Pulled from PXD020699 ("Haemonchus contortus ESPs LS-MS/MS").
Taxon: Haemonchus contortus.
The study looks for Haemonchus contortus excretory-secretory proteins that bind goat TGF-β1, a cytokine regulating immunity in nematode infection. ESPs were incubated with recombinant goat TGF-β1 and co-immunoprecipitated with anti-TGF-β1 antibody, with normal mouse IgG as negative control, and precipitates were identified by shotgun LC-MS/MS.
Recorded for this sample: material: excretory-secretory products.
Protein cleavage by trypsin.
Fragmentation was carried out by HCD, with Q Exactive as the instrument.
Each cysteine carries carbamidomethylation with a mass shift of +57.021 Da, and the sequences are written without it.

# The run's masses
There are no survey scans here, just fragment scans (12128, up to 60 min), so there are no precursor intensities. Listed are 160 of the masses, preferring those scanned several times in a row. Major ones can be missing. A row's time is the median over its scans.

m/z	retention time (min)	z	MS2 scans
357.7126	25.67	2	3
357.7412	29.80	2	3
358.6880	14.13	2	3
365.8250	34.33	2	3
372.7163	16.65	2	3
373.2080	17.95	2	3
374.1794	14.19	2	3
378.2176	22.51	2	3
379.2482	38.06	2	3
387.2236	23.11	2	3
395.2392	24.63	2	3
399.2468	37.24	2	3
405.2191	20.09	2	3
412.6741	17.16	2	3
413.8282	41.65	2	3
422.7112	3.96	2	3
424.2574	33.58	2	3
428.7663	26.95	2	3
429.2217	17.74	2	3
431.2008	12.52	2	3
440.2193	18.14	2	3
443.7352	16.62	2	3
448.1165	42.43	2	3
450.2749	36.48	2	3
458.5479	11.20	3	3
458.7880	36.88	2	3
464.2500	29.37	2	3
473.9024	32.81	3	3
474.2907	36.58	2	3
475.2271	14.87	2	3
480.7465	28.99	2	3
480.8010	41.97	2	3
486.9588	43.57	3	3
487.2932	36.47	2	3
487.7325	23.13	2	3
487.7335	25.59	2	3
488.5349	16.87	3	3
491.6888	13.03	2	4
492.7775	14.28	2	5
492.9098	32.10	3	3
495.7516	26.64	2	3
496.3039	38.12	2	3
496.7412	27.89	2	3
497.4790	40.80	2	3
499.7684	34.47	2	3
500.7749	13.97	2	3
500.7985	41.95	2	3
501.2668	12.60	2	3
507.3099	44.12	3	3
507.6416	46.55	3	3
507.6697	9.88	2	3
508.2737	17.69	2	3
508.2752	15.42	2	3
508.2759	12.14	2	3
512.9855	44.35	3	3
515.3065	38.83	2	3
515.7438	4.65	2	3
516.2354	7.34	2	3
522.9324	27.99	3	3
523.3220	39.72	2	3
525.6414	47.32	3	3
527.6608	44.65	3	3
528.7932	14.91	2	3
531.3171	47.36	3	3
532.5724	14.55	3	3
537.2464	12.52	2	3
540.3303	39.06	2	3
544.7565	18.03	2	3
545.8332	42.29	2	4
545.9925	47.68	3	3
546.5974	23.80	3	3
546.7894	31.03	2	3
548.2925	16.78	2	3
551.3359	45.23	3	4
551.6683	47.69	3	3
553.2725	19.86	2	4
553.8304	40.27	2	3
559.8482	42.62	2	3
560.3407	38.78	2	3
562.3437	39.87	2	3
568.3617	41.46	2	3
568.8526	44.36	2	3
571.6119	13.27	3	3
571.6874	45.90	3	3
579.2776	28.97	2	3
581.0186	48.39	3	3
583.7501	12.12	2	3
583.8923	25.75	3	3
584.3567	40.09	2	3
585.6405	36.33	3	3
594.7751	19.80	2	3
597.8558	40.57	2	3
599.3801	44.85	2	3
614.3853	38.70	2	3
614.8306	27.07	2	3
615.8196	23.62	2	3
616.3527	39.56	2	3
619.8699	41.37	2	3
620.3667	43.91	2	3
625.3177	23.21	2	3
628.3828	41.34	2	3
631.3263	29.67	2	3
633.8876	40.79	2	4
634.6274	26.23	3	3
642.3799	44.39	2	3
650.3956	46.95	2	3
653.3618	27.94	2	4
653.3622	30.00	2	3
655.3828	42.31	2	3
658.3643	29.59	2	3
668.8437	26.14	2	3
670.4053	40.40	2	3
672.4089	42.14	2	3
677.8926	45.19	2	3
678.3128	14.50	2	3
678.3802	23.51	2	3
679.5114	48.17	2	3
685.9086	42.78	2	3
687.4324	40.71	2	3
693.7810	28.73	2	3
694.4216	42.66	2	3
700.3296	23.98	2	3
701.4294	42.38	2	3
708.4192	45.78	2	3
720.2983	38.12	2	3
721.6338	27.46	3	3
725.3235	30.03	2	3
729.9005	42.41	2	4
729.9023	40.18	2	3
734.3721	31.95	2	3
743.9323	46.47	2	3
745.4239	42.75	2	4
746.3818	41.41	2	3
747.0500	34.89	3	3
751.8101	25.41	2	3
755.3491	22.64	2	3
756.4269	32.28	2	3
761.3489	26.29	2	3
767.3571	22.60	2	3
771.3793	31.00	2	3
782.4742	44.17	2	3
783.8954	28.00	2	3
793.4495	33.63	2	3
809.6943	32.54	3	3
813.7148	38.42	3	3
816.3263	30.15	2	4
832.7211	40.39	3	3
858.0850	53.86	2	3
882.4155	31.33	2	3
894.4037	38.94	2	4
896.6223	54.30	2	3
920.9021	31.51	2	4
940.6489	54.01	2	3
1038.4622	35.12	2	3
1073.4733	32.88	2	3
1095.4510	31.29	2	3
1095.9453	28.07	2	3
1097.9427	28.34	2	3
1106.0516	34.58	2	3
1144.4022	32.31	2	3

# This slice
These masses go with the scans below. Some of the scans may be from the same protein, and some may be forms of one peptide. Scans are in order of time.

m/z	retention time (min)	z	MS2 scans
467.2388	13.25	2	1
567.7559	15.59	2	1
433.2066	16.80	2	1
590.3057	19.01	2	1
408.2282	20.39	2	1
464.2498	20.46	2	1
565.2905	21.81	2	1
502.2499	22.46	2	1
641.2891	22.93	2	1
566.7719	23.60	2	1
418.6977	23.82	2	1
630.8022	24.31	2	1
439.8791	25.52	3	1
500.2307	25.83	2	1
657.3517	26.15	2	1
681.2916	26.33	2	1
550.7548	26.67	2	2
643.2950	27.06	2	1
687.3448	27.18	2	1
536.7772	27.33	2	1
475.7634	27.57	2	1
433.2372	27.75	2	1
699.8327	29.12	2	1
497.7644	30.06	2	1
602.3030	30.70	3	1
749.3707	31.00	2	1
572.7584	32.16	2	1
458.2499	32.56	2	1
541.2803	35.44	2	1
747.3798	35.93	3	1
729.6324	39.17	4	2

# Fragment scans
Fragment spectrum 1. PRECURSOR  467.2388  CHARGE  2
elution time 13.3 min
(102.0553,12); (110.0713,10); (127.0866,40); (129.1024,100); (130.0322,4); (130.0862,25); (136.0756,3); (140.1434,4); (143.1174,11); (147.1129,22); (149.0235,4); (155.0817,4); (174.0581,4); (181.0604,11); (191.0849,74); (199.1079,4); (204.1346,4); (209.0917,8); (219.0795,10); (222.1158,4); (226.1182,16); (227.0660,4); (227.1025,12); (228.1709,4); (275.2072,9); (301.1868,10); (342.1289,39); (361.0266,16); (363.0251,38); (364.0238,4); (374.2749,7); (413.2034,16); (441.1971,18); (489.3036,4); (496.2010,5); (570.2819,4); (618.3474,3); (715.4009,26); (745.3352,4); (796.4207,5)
Peptide call: M(+15.99)APEDVKK, probability 0.99
From: GLOBIN domain-containing protein (A0A7I4YSC7)
Labelled peaks:
129.1024	y_1-H2O
191.0849	a_2
342.1289	internal PED
715.4009	y_6
130.0862	y_1-NH3
147.1129	y_1
441.1971	internal PEDV
102.0553	E immonium
219.0795	b_2
275.2072	y_2
374.2749	y_3
496.2010	b_5-CH4SO
489.3036	y_4
155.0817	b_2-CH4SO
618.3474	y_5

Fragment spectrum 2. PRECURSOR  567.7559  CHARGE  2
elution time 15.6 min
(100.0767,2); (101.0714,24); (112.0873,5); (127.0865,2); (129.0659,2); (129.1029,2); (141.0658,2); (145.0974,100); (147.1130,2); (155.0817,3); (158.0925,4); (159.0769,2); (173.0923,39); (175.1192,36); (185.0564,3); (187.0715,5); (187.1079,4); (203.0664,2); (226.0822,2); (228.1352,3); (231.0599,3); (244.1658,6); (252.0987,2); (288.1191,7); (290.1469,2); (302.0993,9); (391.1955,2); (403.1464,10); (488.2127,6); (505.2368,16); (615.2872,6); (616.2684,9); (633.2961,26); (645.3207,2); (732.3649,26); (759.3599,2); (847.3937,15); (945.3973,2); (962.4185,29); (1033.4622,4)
Peptide call: TADDVQNTDR, probability 0.99
From: GLOBIN domain-containing protein (A0A7I4YSC7)
Labelled peaks:
145.0974	a_2
173.0923	b_2
175.1192	y_1
962.4185	y_8
732.3649	y_6
633.2961	y_5
101.0714	Q immonium
505.2368	y_4
847.3937	y_7
403.1464	b_4
616.2684	y_5-NH3
302.0993	internal ADD
288.1191	b_3
615.2872	y_5-H2O
488.2127	y_4-NH3
187.0715	internal AD
112.0873	R-NH3 immonium
1033.4622	y_9
158.0925	y_1-NH3
231.0599	internal DD
228.1352	internal VQ
155.0817	b_2-H2O
391.1955	y_3
945.3973	y_8-NH3
290.1469	y_2
203.0664	internal DD-CO
159.0769	internal AD-CO

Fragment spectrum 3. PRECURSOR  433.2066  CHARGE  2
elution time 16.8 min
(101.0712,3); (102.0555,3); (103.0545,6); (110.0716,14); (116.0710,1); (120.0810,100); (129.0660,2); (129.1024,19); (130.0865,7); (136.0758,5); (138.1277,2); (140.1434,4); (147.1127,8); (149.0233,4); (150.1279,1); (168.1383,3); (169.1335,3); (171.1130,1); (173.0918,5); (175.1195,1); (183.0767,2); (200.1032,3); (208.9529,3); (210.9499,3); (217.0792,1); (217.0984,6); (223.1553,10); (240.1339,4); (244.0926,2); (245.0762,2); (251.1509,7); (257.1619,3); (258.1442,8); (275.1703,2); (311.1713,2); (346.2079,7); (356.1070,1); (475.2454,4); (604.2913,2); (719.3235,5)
Peptide call: FNEEAQK, probability 0.99
From: GLOBIN domain-containing protein (A0A7I5EC57)
Labelled peaks:
120.0810	F immonium
129.1024	y_1-H2O
147.1127	y_1
258.1442	y_2-NH3
130.0865	y_1-NH3
346.2079	y_3
475.2454	y_4
102.0555	E immonium
257.1619	y_2-H2O
101.0712	Q immonium
200.1032	internal AQ
244.0926	internal NE
275.1703	y_2
604.2913	y_5

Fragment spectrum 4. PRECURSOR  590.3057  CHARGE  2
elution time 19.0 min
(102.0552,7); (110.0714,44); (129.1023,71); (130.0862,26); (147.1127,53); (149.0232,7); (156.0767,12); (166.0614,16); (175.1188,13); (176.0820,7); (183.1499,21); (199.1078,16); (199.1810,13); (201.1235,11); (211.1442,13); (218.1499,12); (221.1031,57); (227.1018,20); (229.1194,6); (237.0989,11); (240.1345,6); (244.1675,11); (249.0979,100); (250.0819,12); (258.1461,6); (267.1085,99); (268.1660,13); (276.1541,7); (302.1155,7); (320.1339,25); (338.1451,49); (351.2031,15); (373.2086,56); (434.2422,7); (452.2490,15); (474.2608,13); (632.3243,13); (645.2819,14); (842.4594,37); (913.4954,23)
Peptide call: EHAPLGTTPEK, probability 0.99
From: GLOBIN domain-containing protein (A0A7I5EC57)
Labelled peaks:
249.0979	b_2-H2O
267.1085	b_2
129.1023	y_1-H2O
373.2086	y_3
147.1127	y_1
338.1451	b_3
110.0714	H immonium
842.4594	y_8
130.0862	y_1-NH3
320.1339	b_3-H2O
913.4954	y_9
183.1499	internal PL-CO
227.1018	internal PE
199.1078	internal TP
474.2608	y_4
211.1442	internal PL
632.3243	y_6
268.1660	internal PLG
102.0552	a_1
276.1541	y_2
258.1461	y_2-H2O

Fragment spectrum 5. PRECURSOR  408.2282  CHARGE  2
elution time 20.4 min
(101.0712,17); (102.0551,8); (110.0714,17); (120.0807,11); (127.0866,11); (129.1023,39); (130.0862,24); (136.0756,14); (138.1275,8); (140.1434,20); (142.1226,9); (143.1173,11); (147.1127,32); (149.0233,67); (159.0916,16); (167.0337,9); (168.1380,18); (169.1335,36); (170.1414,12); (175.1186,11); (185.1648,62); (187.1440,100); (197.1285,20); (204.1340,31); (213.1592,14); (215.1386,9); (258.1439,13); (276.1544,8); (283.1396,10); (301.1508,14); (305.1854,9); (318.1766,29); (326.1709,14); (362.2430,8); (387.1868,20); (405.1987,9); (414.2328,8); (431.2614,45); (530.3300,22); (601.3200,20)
Peptide call: TIPVEEK, probability 0.98
From: DUF148 domain-containing protein (A0A7I4YQ02)
Labelled peaks:
187.1440	a_2
129.1023	y_1-H2O
147.1127	y_1
130.0862	y_1-NH3
601.3200	y_5
387.1868	y_3-H2O
197.1285	b_2-H2O
326.1709	internal PVE
258.1439	y_2-H2O
405.1987	y_3
215.1386	b_2
276.1544	y_2
102.0551	E immonium

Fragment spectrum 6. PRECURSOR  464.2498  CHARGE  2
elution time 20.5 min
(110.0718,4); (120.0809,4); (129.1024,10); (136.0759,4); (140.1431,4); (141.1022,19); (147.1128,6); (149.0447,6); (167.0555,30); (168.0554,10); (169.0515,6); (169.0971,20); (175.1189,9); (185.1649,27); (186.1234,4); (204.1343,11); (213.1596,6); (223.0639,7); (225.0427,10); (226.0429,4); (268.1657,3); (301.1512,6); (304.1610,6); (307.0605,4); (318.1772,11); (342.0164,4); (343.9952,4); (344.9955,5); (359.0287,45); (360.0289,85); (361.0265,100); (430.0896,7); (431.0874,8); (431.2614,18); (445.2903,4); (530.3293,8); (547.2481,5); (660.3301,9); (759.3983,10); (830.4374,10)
Peptide call: PAVINEER, probability 0.99
From: GLOBIN domain-containing protein (A0A7I4Y475)
Labelled peaks:
169.0971	b_2
141.1022	a_2
759.3983	y_6
830.4374	y_7
660.3301	y_5
175.1189	y_1
304.1610	y_2
547.2481	y_4
268.1657	b_3

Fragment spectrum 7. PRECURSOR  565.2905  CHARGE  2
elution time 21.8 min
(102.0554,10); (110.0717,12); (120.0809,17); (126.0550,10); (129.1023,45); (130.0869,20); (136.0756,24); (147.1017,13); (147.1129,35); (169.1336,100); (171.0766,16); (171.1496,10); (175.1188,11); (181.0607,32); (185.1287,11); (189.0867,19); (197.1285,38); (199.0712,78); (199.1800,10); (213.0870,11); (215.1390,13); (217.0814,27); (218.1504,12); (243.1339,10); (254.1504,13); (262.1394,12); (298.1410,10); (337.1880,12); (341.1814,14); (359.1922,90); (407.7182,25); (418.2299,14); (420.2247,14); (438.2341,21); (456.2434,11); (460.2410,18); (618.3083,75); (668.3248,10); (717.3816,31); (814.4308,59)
Peptide call: ESVPVGTTPDK, probability 0.99
From: GLOBIN domain-containing protein (A0A7I4YSC7)
Labelled peaks:
169.1336	internal VP-CO
359.1922	y_3
199.0712	b_2-H2O
618.3083	y_6
814.4308	y_8
129.1023	y_1-H2O
197.1285	internal VP
147.1129	y_1
717.3816	y_7
217.0814	b_2
407.7182	y_8++
130.0869	y_1-NH3
189.0867	a_2
460.2410	y_4
341.1814	y_3-H2O
254.1504	internal PVG
262.1394	y_2
213.0870	internal PD
456.2434	internal PVGTT
102.0554	a_1
298.1410	b_3-H2O

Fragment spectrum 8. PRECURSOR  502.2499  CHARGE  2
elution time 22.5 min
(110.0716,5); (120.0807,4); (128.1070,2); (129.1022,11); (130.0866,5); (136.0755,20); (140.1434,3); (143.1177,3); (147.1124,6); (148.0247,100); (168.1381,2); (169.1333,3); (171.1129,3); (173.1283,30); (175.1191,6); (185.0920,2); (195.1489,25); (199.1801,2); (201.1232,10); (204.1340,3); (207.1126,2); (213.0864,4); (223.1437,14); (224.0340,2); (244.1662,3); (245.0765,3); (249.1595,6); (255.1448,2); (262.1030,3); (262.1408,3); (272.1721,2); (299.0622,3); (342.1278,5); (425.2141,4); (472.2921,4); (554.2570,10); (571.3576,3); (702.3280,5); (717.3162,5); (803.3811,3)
Peptide call: SITPDEVDK, probability 0.70 / something unlisted, probability 0.30
From: GLOBIN domain-containing protein (A0A7I5EC57), if the peptide is right
Labelled peaks:
173.1283	a_2
129.1022	y_1-H2O
201.1232	b_2
147.1124	y_1
130.0866	y_1-NH3
702.3280	y_6
803.3811	y_7
262.1408	y_2

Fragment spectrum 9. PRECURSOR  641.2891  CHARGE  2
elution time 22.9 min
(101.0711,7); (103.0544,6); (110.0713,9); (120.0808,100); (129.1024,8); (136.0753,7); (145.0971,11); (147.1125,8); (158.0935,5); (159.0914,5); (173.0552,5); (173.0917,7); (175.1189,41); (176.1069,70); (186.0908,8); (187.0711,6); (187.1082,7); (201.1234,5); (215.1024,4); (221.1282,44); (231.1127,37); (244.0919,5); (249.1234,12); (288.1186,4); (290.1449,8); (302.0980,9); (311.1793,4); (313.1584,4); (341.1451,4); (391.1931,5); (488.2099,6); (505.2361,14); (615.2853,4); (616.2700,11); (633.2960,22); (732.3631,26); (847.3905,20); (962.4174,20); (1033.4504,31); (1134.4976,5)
Compared with scan 2, the neutral mass is about 147.07 Da heavier. The peaks in common include scan 2's y_2, y_3, y_4, y_5, y_6, y_7, y_8 and y_9.
Peptide call: FTADDVQNTDR, probability 0.99
From: GLOBIN domain-containing protein (A0A7I4YSC7)
Labelled peaks:
120.0808	F immonium
221.1282	a_2
175.1189	y_1
231.1127	b_2-H2O
1033.4504	y_9
732.3631	y_6
633.2960	y_5
962.4174	y_8
847.3905	y_7
505.2361	y_4
249.1234	b_2
145.0971	internal TA-CO
616.2700	y_5-NH3
302.0980	internal ADD
290.1449	y_2
187.1082	internal DV-CO
101.0711	Q immonium
173.0917	internal TA
488.2099	y_4-NH3
187.0711	internal AD
391.1931	y_3
1134.4976	y_10
158.0935	y_1-NH3
215.1024	internal DV
615.2853	y_5-H2O
288.1186	internal TAD

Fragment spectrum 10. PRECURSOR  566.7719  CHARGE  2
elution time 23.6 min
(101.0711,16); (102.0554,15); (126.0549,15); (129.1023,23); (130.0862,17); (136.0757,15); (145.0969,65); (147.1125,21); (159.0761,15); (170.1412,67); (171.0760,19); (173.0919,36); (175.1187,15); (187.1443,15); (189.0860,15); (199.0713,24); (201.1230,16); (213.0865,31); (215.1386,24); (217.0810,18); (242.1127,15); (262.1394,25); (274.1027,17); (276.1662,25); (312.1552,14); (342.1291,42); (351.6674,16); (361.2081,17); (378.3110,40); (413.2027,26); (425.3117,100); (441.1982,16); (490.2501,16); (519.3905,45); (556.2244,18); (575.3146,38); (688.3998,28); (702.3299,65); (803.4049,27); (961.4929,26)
Peptide call: ESITPDEVDK, probability 0.99
From: GLOBIN domain-containing protein (A0A7I5EC57)
Labelled peaks:
702.3299	y_6
342.1291	internal PDE
413.2027	b_4-H2O
262.1394	y_2
199.0713	b_2-H2O
129.1023	y_1-H2O
147.1125	y_1
556.2244	internal PDEVD
217.0810	b_2
361.2081	y_3
130.0862	y_1-NH3
441.1982	internal PDEV
490.2501	y_4
351.6674	y_6++
102.0554	a_1
189.0860	a_2
312.1552	b_3-H2O

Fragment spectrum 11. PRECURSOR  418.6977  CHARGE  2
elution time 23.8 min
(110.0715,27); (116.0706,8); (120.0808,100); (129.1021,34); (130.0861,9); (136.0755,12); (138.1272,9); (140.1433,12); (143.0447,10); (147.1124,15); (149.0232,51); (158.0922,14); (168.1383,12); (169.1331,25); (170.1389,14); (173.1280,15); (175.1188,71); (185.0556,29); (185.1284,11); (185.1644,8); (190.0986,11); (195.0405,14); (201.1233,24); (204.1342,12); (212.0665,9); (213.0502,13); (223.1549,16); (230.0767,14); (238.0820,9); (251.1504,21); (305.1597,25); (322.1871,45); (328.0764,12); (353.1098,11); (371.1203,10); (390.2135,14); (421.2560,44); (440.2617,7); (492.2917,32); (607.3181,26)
Peptide call: DNDAVFR, probability 0.99
From: GLOBIN domain-containing protein (A0A7I5EC57)
Labelled peaks:
120.0808	F immonium
175.1188	y_1
322.1871	y_2
421.2560	y_3
492.2917	y_4
607.3181	y_5
305.1597	y_2-NH3
158.0922	y_1-NH3
230.0767	b_2
213.0502	b_2-NH3
328.0764	b_3-NH3
212.0665	b_2-H2O

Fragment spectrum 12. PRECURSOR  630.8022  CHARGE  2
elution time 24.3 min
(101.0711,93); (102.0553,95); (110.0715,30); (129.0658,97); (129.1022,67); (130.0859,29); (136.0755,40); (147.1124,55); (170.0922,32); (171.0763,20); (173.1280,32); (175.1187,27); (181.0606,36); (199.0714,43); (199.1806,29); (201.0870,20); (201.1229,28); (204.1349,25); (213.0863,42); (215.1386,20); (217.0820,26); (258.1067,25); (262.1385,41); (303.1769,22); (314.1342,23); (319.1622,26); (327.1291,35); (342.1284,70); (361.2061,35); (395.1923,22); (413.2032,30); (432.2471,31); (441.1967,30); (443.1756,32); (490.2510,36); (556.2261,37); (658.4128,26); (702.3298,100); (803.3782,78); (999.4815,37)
Against scan 10, this peptide measures about 128.06 Da heavier. The peaks in common include that scan's y_1, y_2, y_3, y_4 and y_6.
Peptide call: GAESITPDEVDK, probability 0.99
From: GLOBIN domain-containing protein (A0A7I5EC57)
Labelled peaks:
702.3298	y_6
129.0658	b_2
102.0553	E immonium
101.0711	a_2
803.3782	y_7
342.1284	internal PDE
129.1022	y_1-H2O
147.1124	y_1
199.0714	internal ES-H2O
213.0863	internal PD
262.1385	y_2
556.2261	internal PDEVD
490.2510	y_4
327.1291	b_4-H2O
361.2061	y_3
173.1280	internal SI-CO
443.1756	internal TPDE
441.1967	internal PDEV
130.0859	y_1-NH3
201.1229	internal SI
217.0820	internal ES
258.1067	b_3
314.1342	internal TPD
201.0870	internal AE
215.1386	internal IT

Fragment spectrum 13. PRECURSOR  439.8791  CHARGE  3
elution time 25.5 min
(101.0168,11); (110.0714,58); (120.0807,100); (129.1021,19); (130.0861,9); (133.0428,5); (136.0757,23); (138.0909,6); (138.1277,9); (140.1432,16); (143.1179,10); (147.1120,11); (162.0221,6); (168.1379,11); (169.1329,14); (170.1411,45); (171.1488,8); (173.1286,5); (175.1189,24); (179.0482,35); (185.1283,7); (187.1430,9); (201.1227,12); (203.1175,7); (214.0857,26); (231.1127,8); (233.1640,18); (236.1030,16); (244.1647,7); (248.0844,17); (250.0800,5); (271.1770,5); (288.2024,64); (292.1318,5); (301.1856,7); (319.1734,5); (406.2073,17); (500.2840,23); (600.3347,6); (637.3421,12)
Peptide call: FM(+15.99)FTHHPDLR via the M+1 peak, probability 0.55 / something unlisted, probability 0.45
From: GLOBIN domain-containing protein (A0A7I4YSD6), if the peptide is right
Labelled peaks:
120.0807	F immonium
288.2024	y_2
110.0714	H immonium
175.1189	y_1
500.2840	y_4
637.3421	y_5
231.1127	b_2-CH4SO
271.1770	y_2-NH3
319.1734	y_5++

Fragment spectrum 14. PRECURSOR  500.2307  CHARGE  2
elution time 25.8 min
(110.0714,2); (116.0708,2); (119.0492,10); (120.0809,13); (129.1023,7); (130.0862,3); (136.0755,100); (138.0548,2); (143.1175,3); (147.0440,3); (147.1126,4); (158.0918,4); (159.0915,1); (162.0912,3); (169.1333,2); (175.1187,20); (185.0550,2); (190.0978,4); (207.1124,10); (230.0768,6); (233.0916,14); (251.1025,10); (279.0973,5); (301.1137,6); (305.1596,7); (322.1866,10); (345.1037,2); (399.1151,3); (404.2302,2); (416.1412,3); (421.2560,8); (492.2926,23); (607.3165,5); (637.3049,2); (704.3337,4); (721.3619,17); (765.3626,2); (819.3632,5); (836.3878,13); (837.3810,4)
Compared with scan 11, this peptide measures about 163.07 Da heavier. Recurring here: that scan's y_1, y_2, y_3, y_4 and y_5.
Peptide call: YDNDAVFR, probability 0.99
From: GLOBIN domain-containing protein (A0A7I5EC57)
Labelled peaks:
136.0755	Y immonium
492.2926	y_4
175.1187	y_1
721.3619	y_6
836.3878	y_7
120.0809	F immonium
251.1025	a_2
322.1866	y_2
421.2560	y_3
305.1596	y_2-NH3
301.1137	internal NDA
230.0768	internal DN
607.3165	y_5
819.3632	y_7-NH3
279.0973	b_2
158.0918	y_1-NH3
704.3337	y_6-NH3
416.1412	internal DNDA
404.2302	y_3-NH3
345.1037	internal DND

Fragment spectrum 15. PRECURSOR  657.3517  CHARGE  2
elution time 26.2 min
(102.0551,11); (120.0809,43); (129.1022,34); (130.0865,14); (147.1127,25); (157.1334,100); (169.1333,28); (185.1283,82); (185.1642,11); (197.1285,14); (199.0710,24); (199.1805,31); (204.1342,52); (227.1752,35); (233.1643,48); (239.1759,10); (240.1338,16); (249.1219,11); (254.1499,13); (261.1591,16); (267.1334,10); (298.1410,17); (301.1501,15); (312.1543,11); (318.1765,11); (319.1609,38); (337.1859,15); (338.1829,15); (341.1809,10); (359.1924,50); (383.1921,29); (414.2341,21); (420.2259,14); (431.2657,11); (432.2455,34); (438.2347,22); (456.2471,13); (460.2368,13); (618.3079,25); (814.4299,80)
Against scan 7, this peptide measures about 184.12 Da heavier. The peaks in common include that scan's y_1, y_3, y_4, y_6 and y_8.
Peptide call: ALESVPVGTTPDK, probability 0.99
From: GLOBIN domain-containing protein (A0A7I4YSC7)
Labelled peaks:
157.1334	a_2
185.1283	b_2
814.4299	y_8
359.1924	y_3
129.1022	y_1-H2O
383.1921	b_4-H2O
169.1333	internal VP-CO
147.1127	y_1
618.3079	y_6
197.1285	internal VP
130.0865	y_1-NH3
254.1499	internal PVG
460.2368	y_4
456.2471	internal PVGTT
102.0551	E immonium
341.1809	y_3-H2O

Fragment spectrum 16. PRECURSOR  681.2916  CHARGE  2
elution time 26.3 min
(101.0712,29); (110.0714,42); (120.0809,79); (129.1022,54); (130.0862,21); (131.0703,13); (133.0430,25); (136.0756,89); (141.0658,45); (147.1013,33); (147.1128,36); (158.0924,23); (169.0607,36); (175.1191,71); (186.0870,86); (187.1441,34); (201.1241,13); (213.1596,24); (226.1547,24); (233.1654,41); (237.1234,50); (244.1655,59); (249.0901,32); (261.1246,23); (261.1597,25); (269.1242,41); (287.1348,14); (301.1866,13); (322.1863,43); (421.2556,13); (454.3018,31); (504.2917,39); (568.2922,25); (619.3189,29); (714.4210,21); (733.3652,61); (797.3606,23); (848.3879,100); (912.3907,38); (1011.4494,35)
Peptide call: ANTYDNDM(+15.99)VFR, probability 0.99
From: a variant or close relative of GLOBIN domain-containing protein (A0A7I4YSC7)
Labelled peaks:
848.3879	y_7-CH4SO
136.0756	Y immonium
186.0870	b_2
120.0809	F immonium
175.1191	y_1
733.3652	y_6-CH4SO
322.1863	y_2
269.1242	b_3-H2O
504.2917	y_4-CH4SO
912.3907	y_7
169.0607	b_2-NH3
1011.4494	y_8-CH4SO
619.3189	y_5-CH4SO
568.2922	y_4
158.0924	a_2
797.3606	y_6
287.1348	b_3
421.2556	y_3

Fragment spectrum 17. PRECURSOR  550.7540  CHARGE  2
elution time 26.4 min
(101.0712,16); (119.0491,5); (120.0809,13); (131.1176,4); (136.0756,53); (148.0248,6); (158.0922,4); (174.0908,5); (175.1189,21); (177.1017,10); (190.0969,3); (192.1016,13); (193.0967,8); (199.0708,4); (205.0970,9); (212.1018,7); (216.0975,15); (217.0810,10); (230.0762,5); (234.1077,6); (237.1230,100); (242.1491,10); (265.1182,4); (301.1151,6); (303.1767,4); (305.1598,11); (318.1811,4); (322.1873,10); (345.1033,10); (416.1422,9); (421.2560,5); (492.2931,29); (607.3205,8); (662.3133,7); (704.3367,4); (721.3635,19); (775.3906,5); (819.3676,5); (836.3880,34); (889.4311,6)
Relative to scan 14, this peptide measures about 101.05 Da heavier. Recurring here: that scan's y_1, y_2, y_3, y_4, y_5, y_6 and y_7.
Peptide call: TYDNDAVFR, probability 0.99
From: GLOBIN domain-containing protein (A0A7I5EC57)
Labelled peaks:
237.1230	a_2
136.0756	Y immonium
836.3880	y_7
492.2931	y_4
175.1189	y_1
721.3635	y_6
120.0809	F immonium
305.1598	y_2-NH3
345.1033	internal DND
322.1873	y_2
416.1422	internal DNDA
607.3205	y_5
301.1151	internal NDA
230.0762	internal DN
421.2560	y_3
819.3676	y_7-NH3
318.1811	internal AVF
704.3367	y_6-NH3
158.0922	y_1-NH3
265.1182	b_2

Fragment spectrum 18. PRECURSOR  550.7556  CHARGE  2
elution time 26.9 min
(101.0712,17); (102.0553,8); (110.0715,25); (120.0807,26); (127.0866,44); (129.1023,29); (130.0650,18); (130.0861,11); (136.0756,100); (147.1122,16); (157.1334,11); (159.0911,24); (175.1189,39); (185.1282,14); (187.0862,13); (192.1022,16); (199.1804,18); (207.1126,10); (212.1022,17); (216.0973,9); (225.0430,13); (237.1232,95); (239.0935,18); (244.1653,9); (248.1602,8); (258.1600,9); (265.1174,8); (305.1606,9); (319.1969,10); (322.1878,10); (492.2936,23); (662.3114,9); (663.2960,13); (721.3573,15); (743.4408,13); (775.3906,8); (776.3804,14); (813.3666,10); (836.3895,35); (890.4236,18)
The same precursor as scan 17. Recurring here: that scan's b_2, y_1, y_2, y_4, y_6 and y_7.
Peptide call: TYDNDAVFR, probability 0.99
From: GLOBIN domain-containing protein (A0A7I5EC57)
Labelled peaks:
136.0756	Y immonium
237.1232	a_2
175.1189	y_1
836.3895	y_7
120.0807	F immonium
492.2936	y_4
721.3573	y_6
322.1878	y_2
305.1606	y_2-NH3
265.1174	b_2

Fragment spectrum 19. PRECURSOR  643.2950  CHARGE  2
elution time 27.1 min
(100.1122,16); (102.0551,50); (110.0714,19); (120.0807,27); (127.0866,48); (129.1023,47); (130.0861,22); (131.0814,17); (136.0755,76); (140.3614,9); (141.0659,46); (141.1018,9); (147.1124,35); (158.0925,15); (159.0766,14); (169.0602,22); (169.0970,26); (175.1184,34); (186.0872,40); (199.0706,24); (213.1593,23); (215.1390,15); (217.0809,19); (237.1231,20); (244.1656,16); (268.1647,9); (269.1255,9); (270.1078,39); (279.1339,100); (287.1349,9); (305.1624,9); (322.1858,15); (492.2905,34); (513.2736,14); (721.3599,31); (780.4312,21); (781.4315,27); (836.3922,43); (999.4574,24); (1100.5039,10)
Against scan 18, the neutral mass is about 185.08 Da heavier. Shared peaks include that scan's y_1, y_2, y_4, y_6 and y_7.
Peptide call: ANTYDNDAVFR, probability 0.99
From: GLOBIN domain-containing protein (A0A7I5EC57)
Labelled peaks:
136.0755	Y immonium
836.3922	y_7
186.0872	b_2
270.1078	b_3-NH3
492.2905	y_4
175.1184	y_1
721.3599	y_6
120.0807	F immonium
999.4574	y_8
169.0602	b_2-NH3
158.0925	a_2
322.1858	y_2
1100.5039	y_9
287.1349	b_3
305.1624	y_2-NH3
269.1255	b_3-H2O

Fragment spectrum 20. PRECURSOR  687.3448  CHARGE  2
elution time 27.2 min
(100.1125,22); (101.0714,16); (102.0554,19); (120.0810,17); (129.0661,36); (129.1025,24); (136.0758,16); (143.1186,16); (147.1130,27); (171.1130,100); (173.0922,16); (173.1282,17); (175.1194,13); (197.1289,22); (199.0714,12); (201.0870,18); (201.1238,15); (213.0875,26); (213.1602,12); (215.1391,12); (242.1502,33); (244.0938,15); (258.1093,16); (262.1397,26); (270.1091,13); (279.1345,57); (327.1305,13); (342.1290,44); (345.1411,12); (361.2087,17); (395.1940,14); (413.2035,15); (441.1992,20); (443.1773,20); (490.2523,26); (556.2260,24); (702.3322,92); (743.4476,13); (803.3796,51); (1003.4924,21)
Compared with scan 12, the neutral mass is about 113.09 Da heavier. Shared peaks include scan 12's y_1, y_2, y_3, y_4, y_6 and y_7. Moved by the same mass: scan 12's b_2 to 242.1502 (b_3 here).
Peptide call: IGAESITPDEVDK, probability 0.99
From: GLOBIN domain-containing protein (A0A7I5EC57)
Labelled peaks:
171.1130	b_2
702.3322	y_6
803.3796	y_7
342.1290	internal PDE
129.0661	internal GA
242.1502	b_3
147.1130	y_1
490.2523	y_4
262.1397	y_2
213.0875	internal PD
129.1025	y_1-H2O
556.2260	internal PDEVD
197.1289	internal IT-H2O
1003.4924	y_9
443.1773	internal TPDE
441.1992	internal PDEV
102.0554	E immonium
201.0870	internal AE
173.1282	internal SI-CO
361.2087	y_3
101.0714	internal GA-CO
143.1186	a_2
173.0922	internal AE-CO
258.1093	internal GAE
201.1238	internal SI
345.1411	internal GAES
215.1391	internal IT

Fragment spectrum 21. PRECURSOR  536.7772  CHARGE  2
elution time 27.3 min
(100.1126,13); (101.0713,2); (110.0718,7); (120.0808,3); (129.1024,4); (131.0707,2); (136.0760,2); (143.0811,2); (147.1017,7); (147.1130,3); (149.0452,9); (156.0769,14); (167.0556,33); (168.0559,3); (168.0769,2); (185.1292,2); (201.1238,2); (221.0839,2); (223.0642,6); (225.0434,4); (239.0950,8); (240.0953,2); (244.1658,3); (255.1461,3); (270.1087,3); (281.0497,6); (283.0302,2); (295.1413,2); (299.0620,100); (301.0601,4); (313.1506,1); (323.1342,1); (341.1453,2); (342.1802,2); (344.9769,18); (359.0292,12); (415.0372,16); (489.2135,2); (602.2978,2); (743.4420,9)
Peptide call: QGTALLM(+15.99)SVH, probability 0.90
From: GLOBIN domain-containing protein (A0A7I4YSD6)
Labelled peaks:
156.0769	y_1
110.0718	H immonium
255.1461	y_2
270.1087	b_3-NH3
342.1802	y_3
341.1453	b_4-NH3
602.2978	y_5
101.0713	a_1
489.2135	y_4
168.0769	b_2-H2O

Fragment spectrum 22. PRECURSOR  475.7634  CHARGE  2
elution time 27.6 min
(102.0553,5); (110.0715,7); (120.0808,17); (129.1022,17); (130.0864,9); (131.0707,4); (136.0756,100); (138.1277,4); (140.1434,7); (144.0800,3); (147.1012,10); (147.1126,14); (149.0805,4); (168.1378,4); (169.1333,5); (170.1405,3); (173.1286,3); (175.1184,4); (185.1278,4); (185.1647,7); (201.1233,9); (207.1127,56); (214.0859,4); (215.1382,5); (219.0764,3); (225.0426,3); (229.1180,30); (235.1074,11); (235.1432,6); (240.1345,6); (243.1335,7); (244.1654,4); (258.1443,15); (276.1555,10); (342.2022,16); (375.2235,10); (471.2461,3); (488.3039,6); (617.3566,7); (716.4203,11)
Peptide call: AYVELVEK, probability 0.99
From: Acyl-CoA-binding protein domain containing protein (A0A7I4XWA7)
Labelled peaks:
136.0756	Y immonium
207.1127	a_2
229.1180	internal VE
129.1022	y_1-H2O
342.2022	internal VEL
258.1443	y_2-H2O
147.1126	y_1
716.4203	y_6
235.1074	b_2
276.1555	y_2
375.2235	y_3
201.1233	internal VE-CO
130.0864	y_1-NH3
243.1335	internal EL
488.3039	y_4
215.1382	internal EL-CO
102.0553	E immonium
471.2461	internal ELVE

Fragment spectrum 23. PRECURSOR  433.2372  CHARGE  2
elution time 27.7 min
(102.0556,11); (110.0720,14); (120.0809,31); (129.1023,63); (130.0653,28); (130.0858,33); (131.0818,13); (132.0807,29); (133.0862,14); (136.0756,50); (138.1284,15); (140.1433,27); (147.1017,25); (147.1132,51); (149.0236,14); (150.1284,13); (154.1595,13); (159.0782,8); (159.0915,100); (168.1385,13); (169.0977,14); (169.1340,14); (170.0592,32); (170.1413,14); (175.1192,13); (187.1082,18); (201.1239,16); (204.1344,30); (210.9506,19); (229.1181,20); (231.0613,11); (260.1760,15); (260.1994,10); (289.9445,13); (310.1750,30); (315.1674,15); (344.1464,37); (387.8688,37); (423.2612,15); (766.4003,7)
Peptide call: VDDLLYK, probability 0.70 / IAEEIYK, probability 0.15 / something unlisted, probability 0.15
Another sequence also explains some of the peaks.
From: Lipid transport protein and Vitellinogen and von Willebrand factor domain containing protein (A0A7I4YJB2), if the peptide is right
Labelled peaks (top candidate):
129.1023	y_1-H2O
147.1132	y_1
136.0756	Y immonium
344.1464	internal DDL
130.0858	y_1-NH3
310.1750	y_2
187.1082	a_2
423.2612	y_3
766.4003	y_6

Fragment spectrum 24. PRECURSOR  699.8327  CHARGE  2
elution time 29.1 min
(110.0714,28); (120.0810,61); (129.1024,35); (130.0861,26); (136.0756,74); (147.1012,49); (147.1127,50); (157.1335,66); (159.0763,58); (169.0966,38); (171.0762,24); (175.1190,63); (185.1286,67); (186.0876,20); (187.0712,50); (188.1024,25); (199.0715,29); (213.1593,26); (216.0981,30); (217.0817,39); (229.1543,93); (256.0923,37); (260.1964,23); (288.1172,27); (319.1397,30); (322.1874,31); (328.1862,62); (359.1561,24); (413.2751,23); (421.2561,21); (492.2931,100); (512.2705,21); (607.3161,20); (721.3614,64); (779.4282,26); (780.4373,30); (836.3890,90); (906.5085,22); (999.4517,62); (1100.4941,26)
Relative to scan 19, this peptide measures about 113.08 Da heavier. Recurring here: scan 19's y_1, y_2, y_4, y_6, y_7, y_8 and y_9.
Peptide call: LANTYDNDAVFR, probability 0.99
From: GLOBIN domain-containing protein (A0A7I5EC57)
Labelled peaks:
492.2931	y_4
836.3890	y_7
136.0756	Y immonium
185.1286	b_2
157.1335	a_2
721.3614	y_6
175.1190	y_1
999.4517	y_8
120.0810	F immonium
159.0763	internal DA-CO
187.0712	internal DA
322.1874	y_2
216.0981	internal NT
1100.4941	y_9
188.1024	internal NT-CO
421.2561	y_3
186.0876	internal AN
607.3161	y_5

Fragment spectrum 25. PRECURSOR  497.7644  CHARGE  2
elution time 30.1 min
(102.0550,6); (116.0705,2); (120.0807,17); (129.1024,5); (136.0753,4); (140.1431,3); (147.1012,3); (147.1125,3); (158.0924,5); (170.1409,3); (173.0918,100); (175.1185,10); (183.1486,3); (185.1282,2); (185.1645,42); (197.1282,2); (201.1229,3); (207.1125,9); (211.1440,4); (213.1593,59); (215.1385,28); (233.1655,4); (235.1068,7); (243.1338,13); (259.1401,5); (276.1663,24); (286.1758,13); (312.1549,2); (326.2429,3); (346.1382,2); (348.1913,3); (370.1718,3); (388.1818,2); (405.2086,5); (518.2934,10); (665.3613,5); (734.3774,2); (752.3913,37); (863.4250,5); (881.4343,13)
Peptide call: IESFLETR, probability 0.99
From: GLOBIN domain-containing protein (A0A7I5EC57)
Labelled peaks:
752.3913	y_6
215.1385	a_2
276.1663	y_2
120.0807	F immonium
243.1338	b_2
881.4343	y_7
175.1185	y_1
518.2934	y_4
102.0550	E immonium
158.0924	y_1-NH3
259.1401	y_2-NH3
665.3613	y_5
405.2086	y_3
863.4250	y_7-H2O
348.1913	internal SFL
388.1818	y_3-NH3
312.1549	b_3-H2O
734.3774	y_6-H2O

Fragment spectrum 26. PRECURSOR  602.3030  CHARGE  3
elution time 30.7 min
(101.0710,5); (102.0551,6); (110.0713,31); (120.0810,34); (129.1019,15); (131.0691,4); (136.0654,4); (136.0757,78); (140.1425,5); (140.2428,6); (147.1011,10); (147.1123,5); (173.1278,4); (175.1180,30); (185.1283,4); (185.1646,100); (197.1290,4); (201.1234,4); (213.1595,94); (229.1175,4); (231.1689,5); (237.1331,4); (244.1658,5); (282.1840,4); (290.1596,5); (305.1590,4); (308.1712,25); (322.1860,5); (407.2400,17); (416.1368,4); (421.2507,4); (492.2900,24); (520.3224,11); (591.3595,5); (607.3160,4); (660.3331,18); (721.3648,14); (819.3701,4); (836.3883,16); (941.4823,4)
Compared with scan 24, the neutral mass is about 406.24 Da heavier. The peaks in common include scan 24's y_1, y_2, y_3, y_4, y_5, y_6 and y_7. Shifted by that mass: scan 24's b_2 to 591.3595 (b_6 here).
Peptide call: AVHVLANTYDNDAVFR, probability 0.99
From: GLOBIN domain-containing protein (A0A7I5EC57)
Labelled peaks:
185.1646	internal VL-CO
213.1595	internal VL
136.0757	Y immonium
120.0810	F immonium
110.0713	H immonium
175.1180	y_1
308.1712	b_3
492.2900	y_4
407.2400	b_4
836.3883	y_7
721.3648	y_6
520.3224	b_5
322.1860	y_2
591.3595	b_6
290.1596	b_3-H2O
305.1590	y_2-NH3
819.3701	y_7-NH3
237.1331	internal VH
421.2507	y_3
416.1368	internal DNDA
607.3160	y_5
185.1283	internal LA

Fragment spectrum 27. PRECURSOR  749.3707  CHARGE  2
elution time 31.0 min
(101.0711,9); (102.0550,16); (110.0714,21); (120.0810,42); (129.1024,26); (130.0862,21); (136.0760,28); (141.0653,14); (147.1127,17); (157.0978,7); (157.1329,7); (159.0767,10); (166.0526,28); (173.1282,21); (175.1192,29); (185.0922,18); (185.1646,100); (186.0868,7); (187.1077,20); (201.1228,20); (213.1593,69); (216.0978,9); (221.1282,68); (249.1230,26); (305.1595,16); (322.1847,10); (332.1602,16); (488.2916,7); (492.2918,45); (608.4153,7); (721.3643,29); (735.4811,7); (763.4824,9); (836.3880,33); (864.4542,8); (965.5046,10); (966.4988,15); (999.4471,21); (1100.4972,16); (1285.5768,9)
Against scan 24, the neutral mass is about 99.08 Da heavier. Recurring here: scan 24's y_1, y_2, y_4, y_6, y_7, y_8 and y_9.
Peptide call: VLANTYDNDAVFR, probability 0.99
From: GLOBIN domain-containing protein (A0A7I5EC57)
Labelled peaks:
185.1646	a_2
213.1593	b_2
492.2918	y_4
120.0810	F immonium
836.3880	y_7
175.1192	y_1
721.3643	y_6
136.0760	Y immonium
999.4471	y_8
305.1595	y_2-NH3
1100.4972	y_9
322.1847	y_2
216.0978	internal NT
1285.5768	y_11
186.0868	internal AN

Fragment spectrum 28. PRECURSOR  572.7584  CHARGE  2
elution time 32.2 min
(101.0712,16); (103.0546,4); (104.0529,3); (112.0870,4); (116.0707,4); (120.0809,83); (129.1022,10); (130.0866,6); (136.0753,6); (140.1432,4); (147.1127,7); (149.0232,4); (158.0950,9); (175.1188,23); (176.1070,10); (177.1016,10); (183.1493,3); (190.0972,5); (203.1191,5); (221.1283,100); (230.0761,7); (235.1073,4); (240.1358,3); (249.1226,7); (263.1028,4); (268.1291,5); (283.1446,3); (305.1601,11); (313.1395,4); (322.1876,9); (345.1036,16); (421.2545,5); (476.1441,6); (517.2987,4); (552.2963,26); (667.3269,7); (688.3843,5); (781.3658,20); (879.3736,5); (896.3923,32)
Peptide call: TFDNDMVFR, probability 0.99
From: GLOBIN domain-containing protein (A0A7I4YSC7)
Labelled peaks:
221.1283	a_2
120.0809	F immonium
896.3923	y_7
552.2963	y_4
175.1188	y_1
781.3658	y_6
345.1036	internal DND
305.1601	y_2-NH3
158.0950	y_1-NH3
322.1876	y_2
230.0761	internal DN
667.3269	y_5
249.1226	b_2
476.1441	internal DNDM
421.2545	y_3
879.3736	y_7-NH3
263.1028	internal FD
235.1073	internal FD-CO
112.0870	R-NH3 immonium
104.0529	M immonium

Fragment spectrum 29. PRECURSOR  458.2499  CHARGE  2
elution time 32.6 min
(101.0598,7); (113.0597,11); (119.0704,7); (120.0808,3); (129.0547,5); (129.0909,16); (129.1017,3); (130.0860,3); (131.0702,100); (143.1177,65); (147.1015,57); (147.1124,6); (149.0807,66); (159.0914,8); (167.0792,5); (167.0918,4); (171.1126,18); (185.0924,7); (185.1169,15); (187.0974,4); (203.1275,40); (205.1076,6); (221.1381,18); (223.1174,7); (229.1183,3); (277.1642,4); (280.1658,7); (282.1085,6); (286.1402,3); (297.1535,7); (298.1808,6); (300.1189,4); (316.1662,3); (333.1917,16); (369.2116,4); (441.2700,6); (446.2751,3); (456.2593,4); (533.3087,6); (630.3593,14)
Peptide call: GLDPSLWK, probability 0.99
From: GLOBIN domain-containing protein (A0A7I4YSD6)
Labelled peaks:
143.1177	a_2
171.1126	b_2
333.1917	y_2
630.3593	y_5
159.0914	W immonium
282.1085	internal DPS-H2O
533.3087	y_4
147.1124	y_1
300.1189	internal DPS
130.0860	y_1-NH3
316.1662	y_2-NH3
446.2751	y_3
129.1017	y_1-H2O
286.1402	b_3

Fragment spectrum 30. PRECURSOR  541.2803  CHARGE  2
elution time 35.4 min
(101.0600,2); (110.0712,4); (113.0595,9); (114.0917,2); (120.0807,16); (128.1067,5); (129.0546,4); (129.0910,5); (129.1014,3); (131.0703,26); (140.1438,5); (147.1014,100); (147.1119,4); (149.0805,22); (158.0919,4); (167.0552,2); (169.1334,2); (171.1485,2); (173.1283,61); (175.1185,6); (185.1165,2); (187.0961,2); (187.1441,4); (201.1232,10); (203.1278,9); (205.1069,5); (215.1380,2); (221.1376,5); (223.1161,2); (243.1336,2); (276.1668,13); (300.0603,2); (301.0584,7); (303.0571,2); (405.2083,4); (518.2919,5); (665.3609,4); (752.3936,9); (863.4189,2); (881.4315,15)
Compared with scan 25, the neutral mass is about 87.03 Da heavier. The peaks in common include scan 25's y_1, y_2, y_3, y_4, y_5, y_6 and y_7.
Peptide call: SIESFLETR, probability 0.99
From: GLOBIN domain-containing protein (A0A7I5EC57)
Labelled peaks:
173.1283	a_2
120.0807	F immonium
881.4315	y_7
276.1668	y_2
201.1232	b_2
752.3936	y_6
175.1185	y_1
518.2919	y_4
665.3609	y_5
158.0919	y_1-NH3
405.2083	y_3
863.4189	y_7-H2O

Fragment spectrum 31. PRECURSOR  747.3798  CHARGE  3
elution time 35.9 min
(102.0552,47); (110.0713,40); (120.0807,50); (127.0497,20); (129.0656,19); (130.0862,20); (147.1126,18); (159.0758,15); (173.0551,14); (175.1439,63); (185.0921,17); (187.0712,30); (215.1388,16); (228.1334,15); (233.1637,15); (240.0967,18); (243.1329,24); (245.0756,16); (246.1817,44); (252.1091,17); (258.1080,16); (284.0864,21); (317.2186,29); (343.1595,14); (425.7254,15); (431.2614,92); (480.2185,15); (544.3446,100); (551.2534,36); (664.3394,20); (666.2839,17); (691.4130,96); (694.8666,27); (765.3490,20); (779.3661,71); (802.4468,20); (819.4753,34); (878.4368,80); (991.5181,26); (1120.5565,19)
Peptide call: TAFTSEQLIELERQFGENK, probability 0.90
From: Homeobox domain-containing protein (A0A7I4XTX8)
Labelled peaks:
878.4368	b_8
120.0807	F immonium
102.0552	E immonium
991.5181	b_9
802.4468	y_13++
130.0862	y_1-NH3
765.3490	b_7
1120.5565	b_10
147.1126	y_1

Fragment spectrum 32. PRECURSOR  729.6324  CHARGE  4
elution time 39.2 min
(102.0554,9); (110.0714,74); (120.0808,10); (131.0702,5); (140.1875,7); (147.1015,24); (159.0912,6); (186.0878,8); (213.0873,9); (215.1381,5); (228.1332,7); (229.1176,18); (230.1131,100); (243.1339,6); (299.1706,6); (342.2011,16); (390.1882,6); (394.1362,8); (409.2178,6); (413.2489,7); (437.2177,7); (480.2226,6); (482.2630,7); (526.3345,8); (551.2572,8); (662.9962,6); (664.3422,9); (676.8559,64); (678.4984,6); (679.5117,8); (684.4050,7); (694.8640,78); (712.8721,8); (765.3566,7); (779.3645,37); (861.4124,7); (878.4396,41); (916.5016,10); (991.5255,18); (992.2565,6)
Peptide call: not identified

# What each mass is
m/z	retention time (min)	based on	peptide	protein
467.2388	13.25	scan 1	M(+15.99)APEDVKK	GLOBIN domain-containing protein (A0A7I4YSC7)
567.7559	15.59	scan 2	TADDVQNTDR	GLOBIN domain-containing protein (A0A7I4YSC7)
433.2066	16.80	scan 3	FNEEAQK	GLOBIN domain-containing protein (A0A7I5EC57)
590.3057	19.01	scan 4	EHAPLGTTPEK	GLOBIN domain-containing protein (A0A7I5EC57)
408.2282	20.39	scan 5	TIPVEEK	DUF148 domain-containing protein (A0A7I4YQ02)
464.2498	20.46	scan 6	PAVINEER	GLOBIN domain-containing protein (A0A7I4Y475)
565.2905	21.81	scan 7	ESVPVGTTPDK	GLOBIN domain-containing protein (A0A7I4YSC7)
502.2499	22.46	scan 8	SITPDEVDK (uncertain)	GLOBIN domain-containing protein (A0A7I5EC57), if the peptide is right
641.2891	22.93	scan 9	FTADDVQNTDR	GLOBIN domain-containing protein (A0A7I4YSC7)
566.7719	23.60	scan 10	ESITPDEVDK	GLOBIN domain-containing protein (A0A7I5EC57)
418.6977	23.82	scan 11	DNDAVFR	GLOBIN domain-containing protein (A0A7I5EC57)
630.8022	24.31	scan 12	GAESITPDEVDK	GLOBIN domain-containing protein (A0A7I5EC57)
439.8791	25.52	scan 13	FM(+15.99)FTHHPDLR via the M+1 peak (uncertain)	GLOBIN domain-containing protein (A0A7I4YSD6), if the peptide is right
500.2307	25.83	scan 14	YDNDAVFR	GLOBIN domain-containing protein (A0A7I5EC57)
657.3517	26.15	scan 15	ALESVPVGTTPDK	GLOBIN domain-containing protein (A0A7I4YSC7)
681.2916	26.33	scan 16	ANTYDNDM(+15.99)VFR	a variant or close relative of GLOBIN domain-containing protein (A0A7I4YSC7)
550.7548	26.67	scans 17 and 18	TYDNDAVFR	GLOBIN domain-containing protein (A0A7I5EC57)
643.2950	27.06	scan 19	ANTYDNDAVFR	GLOBIN domain-containing protein (A0A7I5EC57)
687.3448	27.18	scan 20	IGAESITPDEVDK	GLOBIN domain-containing protein (A0A7I5EC57)
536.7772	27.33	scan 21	QGTALLM(+15.99)SVH	GLOBIN domain-containing protein (A0A7I4YSD6)
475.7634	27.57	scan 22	AYVELVEK	Acyl-CoA-binding protein domain containing protein (A0A7I4XWA7)
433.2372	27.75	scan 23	VDDLLYK (uncertain)	Lipid transport protein and Vitellinogen and von Willebrand factor domain containing protein (A0A7I4YJB2), if the peptide is right
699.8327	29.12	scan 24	LANTYDNDAVFR	GLOBIN domain-containing protein (A0A7I5EC57)
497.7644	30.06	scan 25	IESFLETR	GLOBIN domain-containing protein (A0A7I5EC57)
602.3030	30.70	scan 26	AVHVLANTYDNDAVFR	GLOBIN domain-containing protein (A0A7I5EC57)
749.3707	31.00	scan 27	VLANTYDNDAVFR	GLOBIN domain-containing protein (A0A7I5EC57)
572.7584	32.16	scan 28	TFDNDMVFR	GLOBIN domain-containing protein (A0A7I4YSC7)
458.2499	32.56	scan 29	GLDPSLWK	GLOBIN domain-containing protein (A0A7I4YSD6)
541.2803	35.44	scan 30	SIESFLETR	GLOBIN domain-containing protein (A0A7I5EC57)
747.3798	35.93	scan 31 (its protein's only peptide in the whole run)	TAFTSEQLIELERQFGENK	Homeobox domain-containing protein (A0A7I4XTX8) (rests on one peptide)
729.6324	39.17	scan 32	unassigned	-

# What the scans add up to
- Scans 1, 2, 7, 9, 15, 16 and 28: 7 peptides of GLOBIN domain-containing protein (A0A7I4YSC7) or of its close relatives.
- Scans 3, 4, 10, 11, 12, 14, 17, 18, 19, 20, 24, 25, 26, 27 and 30: 14 peptides of GLOBIN domain-containing protein (A0A7I5EC57). These scans cover residues 30-40, 63-75, 89-104, 130-138 and 157-163 of its 173 residues. Scan 8 may belong here too.
- Scans 21 and 29: 2 peptides of GLOBIN domain-containing protein (A0A7I4YSD6). These scans cover residues 65-74 and 101-108 of its 156 residues. Scan 13 may belong here too.